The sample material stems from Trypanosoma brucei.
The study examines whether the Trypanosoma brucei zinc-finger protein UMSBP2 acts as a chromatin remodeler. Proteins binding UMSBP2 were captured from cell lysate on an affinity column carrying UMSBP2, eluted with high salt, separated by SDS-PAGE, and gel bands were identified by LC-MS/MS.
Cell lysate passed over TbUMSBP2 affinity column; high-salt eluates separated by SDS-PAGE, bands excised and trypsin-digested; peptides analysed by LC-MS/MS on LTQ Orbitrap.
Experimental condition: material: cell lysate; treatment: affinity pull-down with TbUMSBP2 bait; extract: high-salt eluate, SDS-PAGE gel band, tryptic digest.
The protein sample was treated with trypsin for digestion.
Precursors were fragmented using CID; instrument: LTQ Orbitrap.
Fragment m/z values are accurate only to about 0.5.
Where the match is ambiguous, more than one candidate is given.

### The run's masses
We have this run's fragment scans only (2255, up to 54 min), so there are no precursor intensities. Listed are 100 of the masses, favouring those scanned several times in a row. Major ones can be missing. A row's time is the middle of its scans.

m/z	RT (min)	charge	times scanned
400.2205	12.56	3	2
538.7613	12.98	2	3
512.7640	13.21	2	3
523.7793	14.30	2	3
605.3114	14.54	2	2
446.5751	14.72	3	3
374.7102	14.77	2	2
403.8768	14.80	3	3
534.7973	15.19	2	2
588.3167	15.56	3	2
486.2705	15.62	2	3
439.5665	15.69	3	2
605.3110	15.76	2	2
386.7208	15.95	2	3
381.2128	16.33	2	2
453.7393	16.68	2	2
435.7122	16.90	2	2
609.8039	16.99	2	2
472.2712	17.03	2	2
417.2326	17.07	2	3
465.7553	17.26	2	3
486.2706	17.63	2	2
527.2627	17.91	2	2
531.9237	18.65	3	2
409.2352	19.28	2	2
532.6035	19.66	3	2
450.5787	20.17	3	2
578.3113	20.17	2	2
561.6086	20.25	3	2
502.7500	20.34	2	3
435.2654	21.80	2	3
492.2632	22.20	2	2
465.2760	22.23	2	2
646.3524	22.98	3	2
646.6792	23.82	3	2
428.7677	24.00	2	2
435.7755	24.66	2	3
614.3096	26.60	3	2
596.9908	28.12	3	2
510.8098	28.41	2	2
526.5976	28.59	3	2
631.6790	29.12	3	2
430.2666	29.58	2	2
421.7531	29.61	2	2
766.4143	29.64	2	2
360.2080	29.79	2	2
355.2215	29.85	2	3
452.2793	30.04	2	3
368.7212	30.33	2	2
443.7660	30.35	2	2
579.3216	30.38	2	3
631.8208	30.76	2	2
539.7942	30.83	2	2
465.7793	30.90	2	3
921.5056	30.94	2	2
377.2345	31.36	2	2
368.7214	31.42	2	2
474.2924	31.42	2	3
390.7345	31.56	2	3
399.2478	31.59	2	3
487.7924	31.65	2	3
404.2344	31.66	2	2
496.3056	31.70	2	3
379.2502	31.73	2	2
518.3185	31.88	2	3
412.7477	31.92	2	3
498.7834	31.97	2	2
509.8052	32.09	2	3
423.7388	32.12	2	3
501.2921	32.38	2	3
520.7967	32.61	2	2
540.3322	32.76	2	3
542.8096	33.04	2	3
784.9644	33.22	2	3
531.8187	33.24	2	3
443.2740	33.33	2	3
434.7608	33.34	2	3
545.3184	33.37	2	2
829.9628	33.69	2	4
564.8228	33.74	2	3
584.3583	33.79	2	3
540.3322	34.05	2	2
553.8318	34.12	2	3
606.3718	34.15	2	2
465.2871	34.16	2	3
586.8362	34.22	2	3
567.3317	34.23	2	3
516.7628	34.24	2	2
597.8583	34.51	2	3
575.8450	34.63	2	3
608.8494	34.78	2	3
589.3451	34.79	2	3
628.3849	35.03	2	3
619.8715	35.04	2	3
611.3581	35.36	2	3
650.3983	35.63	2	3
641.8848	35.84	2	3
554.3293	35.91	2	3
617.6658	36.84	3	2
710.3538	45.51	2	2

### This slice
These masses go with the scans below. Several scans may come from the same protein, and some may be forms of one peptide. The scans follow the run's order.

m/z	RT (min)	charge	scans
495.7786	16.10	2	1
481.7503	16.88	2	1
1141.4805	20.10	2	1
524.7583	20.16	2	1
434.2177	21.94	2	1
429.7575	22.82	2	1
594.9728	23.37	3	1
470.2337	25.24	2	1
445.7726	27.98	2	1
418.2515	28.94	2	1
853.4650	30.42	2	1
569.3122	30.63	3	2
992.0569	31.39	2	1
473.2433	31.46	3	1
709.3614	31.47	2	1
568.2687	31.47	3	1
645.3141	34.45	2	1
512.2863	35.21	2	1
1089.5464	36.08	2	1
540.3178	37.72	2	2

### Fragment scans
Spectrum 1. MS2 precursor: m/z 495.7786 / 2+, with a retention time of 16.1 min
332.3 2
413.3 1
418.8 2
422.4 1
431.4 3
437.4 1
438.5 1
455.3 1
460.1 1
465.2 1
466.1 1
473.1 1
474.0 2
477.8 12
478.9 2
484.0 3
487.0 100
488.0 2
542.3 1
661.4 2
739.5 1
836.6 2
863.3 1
Best hit: ESLTEVGKK
ID confidence: fairly confident, 95%
Close rivals: -
Source protein: Bloodstream-specific protein 2 (BS2, P12865)
Fragment annotation:
* 487.0 = prec-H2O^2

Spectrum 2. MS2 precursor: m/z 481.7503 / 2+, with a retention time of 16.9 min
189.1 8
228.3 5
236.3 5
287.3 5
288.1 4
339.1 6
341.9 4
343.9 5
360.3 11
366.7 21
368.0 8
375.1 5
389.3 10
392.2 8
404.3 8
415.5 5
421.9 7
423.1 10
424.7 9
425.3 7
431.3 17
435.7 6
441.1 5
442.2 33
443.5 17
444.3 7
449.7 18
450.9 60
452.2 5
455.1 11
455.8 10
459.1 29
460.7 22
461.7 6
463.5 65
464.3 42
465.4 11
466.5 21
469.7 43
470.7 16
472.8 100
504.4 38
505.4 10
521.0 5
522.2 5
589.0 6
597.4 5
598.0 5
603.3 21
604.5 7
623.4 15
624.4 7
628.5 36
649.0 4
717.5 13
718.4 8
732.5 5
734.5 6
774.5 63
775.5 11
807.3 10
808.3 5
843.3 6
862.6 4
Best hit: TSGNVDTLR
ID confidence: confident, 99%
Close rivals: -
Source protein: Mak10 subunit, NatC N(Alpha)-terminal acetyltransferase (Tb05.3C6.330, Q582D3)
Fragment annotation:
* 189.1 = b2
* 228.3 = b3-H2O
* 360.3 = b4
* 389.3 = y3
* 431.3 = y8^2 or a5
* 459.1 = b5
* 472.8 = prec-H2O^2
* 504.4 = y4
* 505.4 = y4 iso1
* 603.3 = y5
* 604.5 = y5 iso1
* 717.5 = y6
* 718.4 = y6 iso1
* 774.5 = y7
* 775.5 = y7 iso1

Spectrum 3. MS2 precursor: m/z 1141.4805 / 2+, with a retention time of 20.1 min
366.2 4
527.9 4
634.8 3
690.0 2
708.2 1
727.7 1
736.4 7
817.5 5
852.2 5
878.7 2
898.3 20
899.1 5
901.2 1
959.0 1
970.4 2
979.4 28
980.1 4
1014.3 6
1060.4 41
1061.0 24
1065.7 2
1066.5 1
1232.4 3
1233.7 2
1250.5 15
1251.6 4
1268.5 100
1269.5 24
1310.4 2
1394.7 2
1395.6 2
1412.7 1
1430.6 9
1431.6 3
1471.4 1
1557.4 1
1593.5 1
Best hit: unknown

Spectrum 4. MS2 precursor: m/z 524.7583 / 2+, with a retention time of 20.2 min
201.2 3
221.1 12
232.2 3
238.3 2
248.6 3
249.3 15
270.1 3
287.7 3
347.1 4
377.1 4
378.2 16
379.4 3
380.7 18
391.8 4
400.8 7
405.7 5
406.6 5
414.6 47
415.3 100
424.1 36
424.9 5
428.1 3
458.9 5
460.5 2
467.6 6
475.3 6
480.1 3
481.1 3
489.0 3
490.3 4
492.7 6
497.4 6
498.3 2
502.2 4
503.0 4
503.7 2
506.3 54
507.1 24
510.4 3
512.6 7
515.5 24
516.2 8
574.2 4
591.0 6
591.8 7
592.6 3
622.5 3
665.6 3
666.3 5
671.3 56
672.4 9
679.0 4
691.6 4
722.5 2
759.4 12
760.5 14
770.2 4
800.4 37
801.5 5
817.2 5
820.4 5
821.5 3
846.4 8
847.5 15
Best hit: TFEPVQDGR
ID confidence: confident, 98%
Close rivals: -
Source protein: Mak10 subunit, NatC N(Alpha)-terminal acetyltransferase (Tb05.3C6.330, Q582D3)
Fragment annotation:
* 221.1 = a2
* 232.2 = y2
* 249.3 = b2
* 347.1 = y3
* 378.2 = b3
* 379.4 = b3 iso1
* 671.3 = y6
* 672.4 = y6 iso1
* 800.4 = y7
* 801.5 = y7 iso1
* 846.4 = a8

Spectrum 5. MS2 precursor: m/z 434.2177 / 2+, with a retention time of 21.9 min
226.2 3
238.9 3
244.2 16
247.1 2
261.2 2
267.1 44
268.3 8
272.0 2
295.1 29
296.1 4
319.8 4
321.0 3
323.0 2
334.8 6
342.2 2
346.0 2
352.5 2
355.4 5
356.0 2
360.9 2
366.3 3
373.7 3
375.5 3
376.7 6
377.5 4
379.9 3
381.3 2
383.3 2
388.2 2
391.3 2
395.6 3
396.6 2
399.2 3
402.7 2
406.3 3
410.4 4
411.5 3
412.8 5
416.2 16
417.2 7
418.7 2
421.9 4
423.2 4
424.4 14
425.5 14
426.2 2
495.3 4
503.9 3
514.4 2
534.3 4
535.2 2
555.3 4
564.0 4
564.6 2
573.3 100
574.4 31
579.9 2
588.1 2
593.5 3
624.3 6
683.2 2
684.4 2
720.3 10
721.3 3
Best hit: FFEAEPK
ID confidence: confident, 98%
Close rivals: -
Source protein: Bloodstream-specific protein 2 (BS2, P12865)
Fragment annotation:
* 226.2 = y2-H2O
* 244.2 = y2
* 267.1 = a2
* 295.1 = b2
* 425.5 = prec-H2O^2
* 495.3 = b4
* 573.3 = y5
* 574.4 = y5 iso1
* 624.3 = b5
* 720.3 = y6

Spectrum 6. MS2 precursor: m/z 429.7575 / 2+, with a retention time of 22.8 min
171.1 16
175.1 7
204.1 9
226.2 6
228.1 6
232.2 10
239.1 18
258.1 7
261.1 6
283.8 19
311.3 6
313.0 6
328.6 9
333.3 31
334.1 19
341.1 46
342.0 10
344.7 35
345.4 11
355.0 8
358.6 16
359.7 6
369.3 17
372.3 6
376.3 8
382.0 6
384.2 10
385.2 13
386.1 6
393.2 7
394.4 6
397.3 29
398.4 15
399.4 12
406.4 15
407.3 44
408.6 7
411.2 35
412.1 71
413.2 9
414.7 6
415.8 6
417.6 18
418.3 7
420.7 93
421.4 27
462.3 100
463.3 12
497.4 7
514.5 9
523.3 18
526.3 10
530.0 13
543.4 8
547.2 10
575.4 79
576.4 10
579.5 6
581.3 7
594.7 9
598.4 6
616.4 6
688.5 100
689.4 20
Best hit: VAILETGR
ID confidence: confident, 99%
Close rivals: -
Source protein: Mak10 subunit, NatC N(Alpha)-terminal acetyltransferase (Tb05.3C6.330, Q582D3)
Fragment annotation:
* 171.1 = b2
* 175.1 = y1
* 232.2 = y2
* 333.3 = y3
* 344.7 = y6^2
* 397.3 = b4
* 420.7 = prec-H2O^2
* 462.3 = y4
* 463.3 = y4 iso1
* 526.3 = b5
* 575.4 = y5
* 576.4 = y5 iso1
* 688.5 = y6
* 689.4 = y6 iso1

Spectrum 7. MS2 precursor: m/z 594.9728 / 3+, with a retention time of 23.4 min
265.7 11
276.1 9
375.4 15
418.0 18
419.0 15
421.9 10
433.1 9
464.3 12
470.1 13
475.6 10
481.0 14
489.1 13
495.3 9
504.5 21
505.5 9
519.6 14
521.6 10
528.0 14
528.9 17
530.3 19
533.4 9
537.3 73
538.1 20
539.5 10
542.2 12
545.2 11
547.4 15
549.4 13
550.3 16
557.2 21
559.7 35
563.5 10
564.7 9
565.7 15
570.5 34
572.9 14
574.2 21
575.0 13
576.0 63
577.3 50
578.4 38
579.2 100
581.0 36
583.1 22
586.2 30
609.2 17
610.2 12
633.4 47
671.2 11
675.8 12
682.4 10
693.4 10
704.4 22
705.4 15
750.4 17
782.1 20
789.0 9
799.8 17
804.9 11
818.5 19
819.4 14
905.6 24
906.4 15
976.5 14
Best hit: ANVGPAVTPASNAEEVTR
ID confidence: confident, 99%
Close rivals: -
Source protein: Bloodstream-specific protein 2 (BS2, P12865)
Fragment annotation:
* 276.1 = y2
* 375.4 = y3
* 489.1 = y9^2
* 504.5 = y4
* 505.5 = y4 iso1
* 537.3 = y10^2
* 576.0 = b13^2
* 633.4 = y5
* 704.4 = y6
* 799.8 = y16^2
* 804.9 = b17^2
* 818.5 = y7
* 905.6 = y8
* 906.4 = y8 iso1
* 976.5 = y9

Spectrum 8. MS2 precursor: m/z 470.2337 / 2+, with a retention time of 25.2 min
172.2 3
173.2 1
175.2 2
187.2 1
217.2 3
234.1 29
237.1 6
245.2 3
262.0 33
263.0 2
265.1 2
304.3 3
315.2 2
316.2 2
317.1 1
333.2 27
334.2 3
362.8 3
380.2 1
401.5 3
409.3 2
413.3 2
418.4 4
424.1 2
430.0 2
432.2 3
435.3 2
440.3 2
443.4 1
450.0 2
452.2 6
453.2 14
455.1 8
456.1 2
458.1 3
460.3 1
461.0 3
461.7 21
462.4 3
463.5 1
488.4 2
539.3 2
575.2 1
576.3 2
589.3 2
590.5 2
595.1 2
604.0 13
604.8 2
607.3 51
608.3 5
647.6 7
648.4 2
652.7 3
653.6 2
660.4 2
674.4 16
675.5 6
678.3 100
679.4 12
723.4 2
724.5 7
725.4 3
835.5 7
Best hit: NFAPTFDK
ID confidence: confident, 98%
Close rivals: -
Source protein: Bloodstream-specific protein 2 (BS2, P12865)
Fragment annotation:
* 234.1 = a2
* 262.0 = y2 or b2
* 333.2 = b3
* 409.3 = y3
* 589.3 = y5-H2O
* 607.3 = y5
* 608.3 = y5 iso1
* 678.3 = y6
* 679.4 = y6 iso1

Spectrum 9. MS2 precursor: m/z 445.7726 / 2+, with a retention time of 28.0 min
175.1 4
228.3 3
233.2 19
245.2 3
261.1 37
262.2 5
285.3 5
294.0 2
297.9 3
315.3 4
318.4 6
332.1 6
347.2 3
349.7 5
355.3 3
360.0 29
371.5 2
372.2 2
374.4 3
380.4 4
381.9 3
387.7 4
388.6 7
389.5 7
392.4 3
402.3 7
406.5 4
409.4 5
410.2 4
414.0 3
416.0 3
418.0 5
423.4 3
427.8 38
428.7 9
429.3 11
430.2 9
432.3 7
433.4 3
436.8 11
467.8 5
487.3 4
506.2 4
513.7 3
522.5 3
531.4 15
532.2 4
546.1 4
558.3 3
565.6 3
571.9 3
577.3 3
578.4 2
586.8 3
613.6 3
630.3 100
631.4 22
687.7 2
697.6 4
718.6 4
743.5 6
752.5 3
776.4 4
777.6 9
Best hit: LFVVVEGK
ID confidence: confident, 98%
Close rivals: -
Source protein: Mak10 subunit, NatC N(Alpha)-terminal acetyltransferase (Tb05.3C6.330, Q582D3)
Fragment annotation:
* 233.2 = a2
* 261.1 = b2
* 360.0 = b3
* 432.3 = y4
* 433.4 = y4 iso1
* 436.8 = prec-H2O^2
* 531.4 = y5
* 532.2 = y5 iso1
* 558.3 = b5
* 630.3 = y6
* 631.4 = y6 iso1
* 777.6 = y7

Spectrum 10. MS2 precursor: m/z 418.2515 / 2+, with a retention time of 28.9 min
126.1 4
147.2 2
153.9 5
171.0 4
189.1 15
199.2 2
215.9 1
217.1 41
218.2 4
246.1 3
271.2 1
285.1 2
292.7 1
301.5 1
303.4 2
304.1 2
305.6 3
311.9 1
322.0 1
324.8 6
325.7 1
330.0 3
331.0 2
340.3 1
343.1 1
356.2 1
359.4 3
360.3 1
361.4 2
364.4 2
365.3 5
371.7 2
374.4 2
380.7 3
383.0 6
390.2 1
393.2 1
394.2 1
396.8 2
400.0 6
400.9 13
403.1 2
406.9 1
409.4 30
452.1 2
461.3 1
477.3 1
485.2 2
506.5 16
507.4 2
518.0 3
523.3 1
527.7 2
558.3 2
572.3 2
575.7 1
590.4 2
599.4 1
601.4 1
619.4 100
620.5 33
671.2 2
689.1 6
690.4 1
Best hit: SEIFLVK
ID confidence: confident, 99%
Close rivals: -
Source protein: Bloodstream-specific protein 2 (BS2, P12865)
Fragment annotation:
* 147.2 = y1
* 189.1 = a2
* 199.2 = b2-H2O
* 217.1 = b2
* 246.1 = y2
* 359.4 = y3
* 409.4 = prec-H2O^2
* 506.5 = y4
* 507.4 = y4 iso1
* 572.3 = b5-H2O
* 619.4 = y5
* 620.5 = y5 iso1

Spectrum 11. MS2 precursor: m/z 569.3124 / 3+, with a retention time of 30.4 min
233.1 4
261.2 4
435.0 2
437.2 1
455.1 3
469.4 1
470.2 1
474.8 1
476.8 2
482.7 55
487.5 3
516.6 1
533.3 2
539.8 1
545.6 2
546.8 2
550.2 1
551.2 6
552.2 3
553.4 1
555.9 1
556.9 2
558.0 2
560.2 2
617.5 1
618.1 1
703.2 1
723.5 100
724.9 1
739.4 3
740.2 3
Best hit: LFPDEKPETIVVYR
ID confidence: tentative, 60%
Close rivals: none of these (tentative, 40%)
Source protein: Bloodstream-specific protein 2 (BS2, P12865), if the peptide is right
Fragment annotation:
* 233.1 = a2
* 261.2 = b2
* 455.1 = b4-H2O
* 482.7 = y12^3
* 723.5 = y12^2

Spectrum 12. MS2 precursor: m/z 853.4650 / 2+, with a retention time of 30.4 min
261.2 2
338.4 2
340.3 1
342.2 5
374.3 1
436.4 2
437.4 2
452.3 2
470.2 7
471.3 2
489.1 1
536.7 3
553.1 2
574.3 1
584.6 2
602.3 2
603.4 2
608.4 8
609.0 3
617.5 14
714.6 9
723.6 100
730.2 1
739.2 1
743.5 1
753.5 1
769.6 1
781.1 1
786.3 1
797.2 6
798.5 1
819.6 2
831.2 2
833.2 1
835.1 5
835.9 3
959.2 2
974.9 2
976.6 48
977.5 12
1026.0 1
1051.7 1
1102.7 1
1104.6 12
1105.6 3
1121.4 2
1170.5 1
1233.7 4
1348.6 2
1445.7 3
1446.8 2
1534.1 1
Best hit: LFPDEKPETIVVYR
ID confidence: confident, 99%
Close rivals: -
Source protein: Bloodstream-specific protein 2 (BS2, P12865)
Fragment annotation:
* 608.4 = y10-H2O^2
* 617.5 = y10^2
* 714.6 = y12-H2O^2
* 723.6 = y12^2
* 797.2 = y13^2
* 976.6 = y8
* 977.5 = y8 iso1
* 1104.6 = y9
* 1105.6 = y9 iso1
* 1233.7 = y10
* 1445.7 = y12
* 1446.8 = y12 iso1

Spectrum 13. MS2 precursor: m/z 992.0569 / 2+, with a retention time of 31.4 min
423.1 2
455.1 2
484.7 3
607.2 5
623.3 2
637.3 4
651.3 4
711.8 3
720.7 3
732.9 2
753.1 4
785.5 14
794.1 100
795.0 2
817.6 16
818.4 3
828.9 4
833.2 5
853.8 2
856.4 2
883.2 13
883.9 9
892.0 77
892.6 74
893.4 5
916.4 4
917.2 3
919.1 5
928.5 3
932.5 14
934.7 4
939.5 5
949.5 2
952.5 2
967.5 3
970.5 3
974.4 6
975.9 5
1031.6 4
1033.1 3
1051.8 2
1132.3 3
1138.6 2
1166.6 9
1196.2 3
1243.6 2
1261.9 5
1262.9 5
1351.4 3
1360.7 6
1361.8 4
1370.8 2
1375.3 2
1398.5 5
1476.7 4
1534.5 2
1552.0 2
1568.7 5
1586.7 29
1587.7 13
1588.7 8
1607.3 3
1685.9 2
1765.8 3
Best hit: SLPVPEVETVDGKTTIVAK
ID confidence: confident, 99%
Close rivals: -
Source protein: Bloodstream-specific protein 2 (BS2, P12865)
Fragment annotation:
* 623.3 = b6
* 794.1 = y15^2
* 817.6 = y8
* 883.2 = y17-H2O^2
* 892.0 = y17^2
* 932.5 = y9
* 952.5 = b9
* 1031.6 = y10
* 1138.6 = a11
* 1166.6 = b11
* 1243.6 = y12-H2O
* 1261.9 = y12
* 1262.9 = y12 iso1
* 1360.7 = y13
* 1361.8 = y13 iso1
* 1568.7 = y15-H2O
* 1586.7 = y15
* 1587.7 = y15 iso1
* 1685.9 = y16

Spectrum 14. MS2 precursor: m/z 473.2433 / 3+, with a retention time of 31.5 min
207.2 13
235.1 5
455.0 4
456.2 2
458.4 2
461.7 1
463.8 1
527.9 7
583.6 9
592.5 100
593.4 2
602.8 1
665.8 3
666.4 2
Best hit: SFENVYEFVRK
ID confidence: fairly confident, 90%
Close rivals: -
Source protein: Bloodstream-specific protein 2 (BS2, P12865)
Fragment annotation:
* 207.2 = a2
* 235.1 = b2
* 527.9 = y8^2
* 583.6 = y9-H2O^2
* 592.5 = y9^2
* 665.8 = y10^2

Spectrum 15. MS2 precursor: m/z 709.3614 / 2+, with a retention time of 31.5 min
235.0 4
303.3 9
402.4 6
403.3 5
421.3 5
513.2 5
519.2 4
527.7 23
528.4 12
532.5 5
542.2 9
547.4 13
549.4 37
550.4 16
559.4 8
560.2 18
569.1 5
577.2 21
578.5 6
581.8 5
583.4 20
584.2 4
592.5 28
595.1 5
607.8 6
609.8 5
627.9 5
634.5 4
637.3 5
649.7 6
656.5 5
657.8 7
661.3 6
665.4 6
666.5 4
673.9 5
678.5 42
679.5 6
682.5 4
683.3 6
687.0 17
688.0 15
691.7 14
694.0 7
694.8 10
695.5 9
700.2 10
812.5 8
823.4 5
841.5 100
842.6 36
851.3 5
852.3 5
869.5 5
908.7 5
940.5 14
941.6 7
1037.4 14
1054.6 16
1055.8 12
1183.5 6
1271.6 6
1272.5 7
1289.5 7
Best hit: SFENVYEFVRK
ID confidence: confident, 99%
Close rivals: -
Source protein: Bloodstream-specific protein 2 (BS2, P12865)
Fragment annotation:
* 235.0 = b2
* 303.3 = y2
* 402.4 = y3
* 421.3 = y6^2
* 549.4 = y4
* 550.4 = y4 iso1
* 559.4 = b5-H2O
* 560.2 = b5-NH3
* 577.2 = b5
* 583.4 = y9-H2O^2
* 592.5 = y9^2
* 661.3 = y5-NH3
* 678.5 = y5
* 679.5 = y5 iso1
* 700.2 = prec-H2O^2
* 823.4 = y6-H2O
* 841.5 = y6
* 842.6 = y6 iso1
* 851.3 = b7-H2O
* 852.3 = b7-NH3
* 869.5 = b7
* 940.5 = y7
* 941.6 = y7 iso1
* 1054.6 = y8
* 1055.8 = y8 iso1
* 1271.6 = b10

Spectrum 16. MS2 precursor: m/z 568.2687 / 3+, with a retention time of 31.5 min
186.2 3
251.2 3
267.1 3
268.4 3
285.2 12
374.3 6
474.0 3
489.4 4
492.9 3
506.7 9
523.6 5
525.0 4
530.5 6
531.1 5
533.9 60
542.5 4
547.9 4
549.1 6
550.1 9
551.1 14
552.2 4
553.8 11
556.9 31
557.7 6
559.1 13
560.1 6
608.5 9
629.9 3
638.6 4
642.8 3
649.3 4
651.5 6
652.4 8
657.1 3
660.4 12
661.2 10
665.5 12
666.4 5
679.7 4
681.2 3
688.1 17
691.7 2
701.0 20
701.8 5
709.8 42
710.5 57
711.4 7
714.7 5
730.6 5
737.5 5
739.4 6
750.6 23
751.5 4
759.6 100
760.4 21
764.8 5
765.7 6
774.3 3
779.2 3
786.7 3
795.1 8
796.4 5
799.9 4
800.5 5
Best hit: no confident match

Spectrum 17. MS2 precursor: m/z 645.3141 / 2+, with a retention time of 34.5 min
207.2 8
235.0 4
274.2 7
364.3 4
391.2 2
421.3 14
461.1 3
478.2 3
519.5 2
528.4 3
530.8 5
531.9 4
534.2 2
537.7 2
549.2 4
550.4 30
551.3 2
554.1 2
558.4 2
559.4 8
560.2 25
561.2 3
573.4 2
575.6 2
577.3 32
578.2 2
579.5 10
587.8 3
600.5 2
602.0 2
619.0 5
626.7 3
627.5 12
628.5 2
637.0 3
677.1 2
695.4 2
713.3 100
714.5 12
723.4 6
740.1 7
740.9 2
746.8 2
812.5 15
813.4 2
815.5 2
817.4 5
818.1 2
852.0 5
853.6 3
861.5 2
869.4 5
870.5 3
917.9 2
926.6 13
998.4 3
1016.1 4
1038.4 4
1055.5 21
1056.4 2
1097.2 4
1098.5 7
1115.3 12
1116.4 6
Relative to scan 15, the neutral mass is about 128.09 Da lighter. Shared peaks include that scan's b2, b5 and b7. Shifted by that mass: scan 15's y3 to 274.2 (y2 here), y4 to 421.3 (y3 here), y5 to 550.4 (y4 here), y6 to 713.3 (y5 here), y7 to 812.5 (y6 here).
Best hit: SFENVYEFVR
ID confidence: confident, 99%
Close rivals: -
Source protein: Bloodstream-specific protein 2 (BS2, P12865)
Fragment annotation:
* 207.2 = a2
* 235.0 = b2
* 274.2 = y2
* 364.3 = b3
* 421.3 = y3
* 461.1 = b4-NH3
* 478.2 = b4
* 528.4 = y8^2
* 549.2 = a5
* 550.4 = y4
* 551.3 = y4 iso1
* 560.2 = b5-NH3
* 561.2 = b5-NH3 iso1
* 577.3 = b5
* 578.2 = b5 iso1
* 695.4 = y5-H2O
* 713.3 = y5
* 714.5 = y5 iso1
* 723.4 = b6-NH3
* 812.5 = y6
* 813.4 = y6 iso1
* 869.4 = b7
* 870.5 = b7 iso1
* 926.6 = y7
* 998.4 = b8-H2O
* 1038.4 = y8-NH3
* 1055.5 = y8
* 1056.4 = y8 iso1
* 1098.5 = b9-NH3

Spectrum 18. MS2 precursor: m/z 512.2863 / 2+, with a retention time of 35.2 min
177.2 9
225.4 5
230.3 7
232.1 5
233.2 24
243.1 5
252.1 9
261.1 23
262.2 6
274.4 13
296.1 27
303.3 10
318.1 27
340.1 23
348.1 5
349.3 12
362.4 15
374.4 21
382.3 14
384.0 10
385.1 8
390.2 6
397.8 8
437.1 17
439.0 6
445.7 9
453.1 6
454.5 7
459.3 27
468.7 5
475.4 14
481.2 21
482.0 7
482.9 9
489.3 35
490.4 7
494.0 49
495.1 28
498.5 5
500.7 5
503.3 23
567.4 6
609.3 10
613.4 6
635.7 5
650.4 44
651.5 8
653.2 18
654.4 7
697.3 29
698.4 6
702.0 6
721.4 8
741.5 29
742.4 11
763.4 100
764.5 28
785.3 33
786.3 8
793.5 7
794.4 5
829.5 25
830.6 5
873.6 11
Best hit: FILEFAAGR
ID confidence: confident, 99%
Close rivals: -
Source protein: Bloodstream-specific protein 2 (BS2, P12865)
Fragment annotation:
* 232.1 = y2
* 233.2 = a2
* 243.1 = b2-H2O
* 261.1 = b2
* 303.3 = y3
* 374.4 = b3 or y4
* 382.3 = y7^2
* 439.0 = y8^2
* 650.4 = y6
* 651.5 = y6 iso1
* 721.4 = b6
* 763.4 = y7
* 764.5 = y7 iso1

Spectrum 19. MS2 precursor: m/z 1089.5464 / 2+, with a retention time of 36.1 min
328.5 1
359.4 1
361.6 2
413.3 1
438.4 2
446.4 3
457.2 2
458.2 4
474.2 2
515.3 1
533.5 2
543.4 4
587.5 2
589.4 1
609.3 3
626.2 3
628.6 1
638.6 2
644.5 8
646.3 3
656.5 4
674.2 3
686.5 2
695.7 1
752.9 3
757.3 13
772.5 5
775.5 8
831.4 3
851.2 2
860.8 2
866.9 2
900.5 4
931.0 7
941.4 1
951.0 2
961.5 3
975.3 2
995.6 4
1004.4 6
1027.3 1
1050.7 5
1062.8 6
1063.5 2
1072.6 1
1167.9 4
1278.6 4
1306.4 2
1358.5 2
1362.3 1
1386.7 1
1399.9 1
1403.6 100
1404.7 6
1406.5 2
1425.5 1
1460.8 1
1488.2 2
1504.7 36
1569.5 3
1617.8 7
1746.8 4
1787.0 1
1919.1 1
Best hit: VAFGGEITPENYQYYSVIK
ID confidence: confident, 99%
Close rivals: -
Source protein: Bloodstream-specific protein 2 (BS2, P12865)
Fragment annotation:
* 446.4 = y4
* 609.3 = y5
* 646.3 = a7
* 674.2 = b7
* 752.9 = y12^2
* 757.3 = b8-H2O
* 772.5 = y6
* 775.5 = b8
* 900.5 = y7
* 931.0 = y16^2
* 995.6 = y17-H2O^2
* 1004.4 = y17^2
* 1063.5 = y8
* 1278.6 = b12
* 1403.6 = y11
* 1404.7 = y11 iso1
* 1504.7 = y12
* 1617.8 = y13
* 1746.8 = y14

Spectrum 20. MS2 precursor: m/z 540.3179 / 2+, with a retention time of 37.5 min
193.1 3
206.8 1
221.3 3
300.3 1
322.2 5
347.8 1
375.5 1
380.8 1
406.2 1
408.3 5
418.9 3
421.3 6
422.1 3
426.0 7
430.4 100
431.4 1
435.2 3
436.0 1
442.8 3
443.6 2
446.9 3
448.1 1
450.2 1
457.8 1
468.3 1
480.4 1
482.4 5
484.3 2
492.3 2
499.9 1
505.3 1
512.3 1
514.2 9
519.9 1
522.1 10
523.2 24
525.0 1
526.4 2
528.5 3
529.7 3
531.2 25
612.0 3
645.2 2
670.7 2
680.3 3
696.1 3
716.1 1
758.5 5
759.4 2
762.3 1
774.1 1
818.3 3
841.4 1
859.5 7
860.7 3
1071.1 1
Best hit: GYPTIILFR
ID confidence: fairly confident, 95%
Close rivals: -
Source protein: Bloodstream-specific protein 2 (BS2, P12865)
Fragment annotation:
* 193.1 = a2
* 221.3 = b2
* 322.2 = y2
* 421.3 = y7-H2O^2
* 430.4 = y7^2
* 435.2 = y3
* 514.2 = b5-H2O
* 758.5 = b7
* 759.4 = b7 iso1
* 859.5 = y7
* 860.7 = y7 iso1

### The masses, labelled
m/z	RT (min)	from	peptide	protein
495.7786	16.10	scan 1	ESLTEVGKK	BS2
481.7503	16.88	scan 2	TSGNVDTLR	Tb05.3C6.330
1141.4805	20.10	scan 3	unassigned	-
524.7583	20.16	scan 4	TFEPVQDGR	Tb05.3C6.330
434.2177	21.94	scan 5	FFEAEPK	BS2
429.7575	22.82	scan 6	VAILETGR	Tb05.3C6.330
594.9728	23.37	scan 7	ANVGPAVTPASNAEEVTR	BS2
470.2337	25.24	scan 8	NFAPTFDK	BS2
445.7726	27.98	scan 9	LFVVVEGK	Tb05.3C6.330
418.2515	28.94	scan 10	SEIFLVK	BS2
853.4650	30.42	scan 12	LFPDEKPETIVVYR	BS2
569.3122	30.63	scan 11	LFPDEKPETIVVYR (uncertain)	BS2, if the peptide is right
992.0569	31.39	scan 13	SLPVPEVETVDGKTTIVAK	BS2
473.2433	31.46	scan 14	SFENVYEFVRK	BS2
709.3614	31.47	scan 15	SFENVYEFVRK	BS2
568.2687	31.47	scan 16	unassigned	-
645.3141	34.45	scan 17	SFENVYEFVR	BS2
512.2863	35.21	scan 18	FILEFAAGR	BS2
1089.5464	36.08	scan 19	VAFGGEITPENYQYYSVIK	BS2
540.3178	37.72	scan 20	GYPTIILFR	BS2

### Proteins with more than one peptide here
- Scans 1, 5, 7, 8, 10, 12, 13, 14, 15, 17, 18, 19 and 20: 12 peptides of Bloodstream-specific protein 2 (BS2, P12865). These scans cover residues 36-42, 90-98, 121-138, 175-195, 221-239, 259-267, 324-332, 339-357, 383-390 and 442-452 of its 497 residues. Scan 11 may belong here too.
- Scans 2, 4, 6 and 9: 4 peptides of Mak10 subunit, NatC N(Alpha)-terminal acetyltransferase (Tb05.3C6.330, Q582D3). These scans cover residues 205-212, 237-245 and 553-569 of its 736 residues.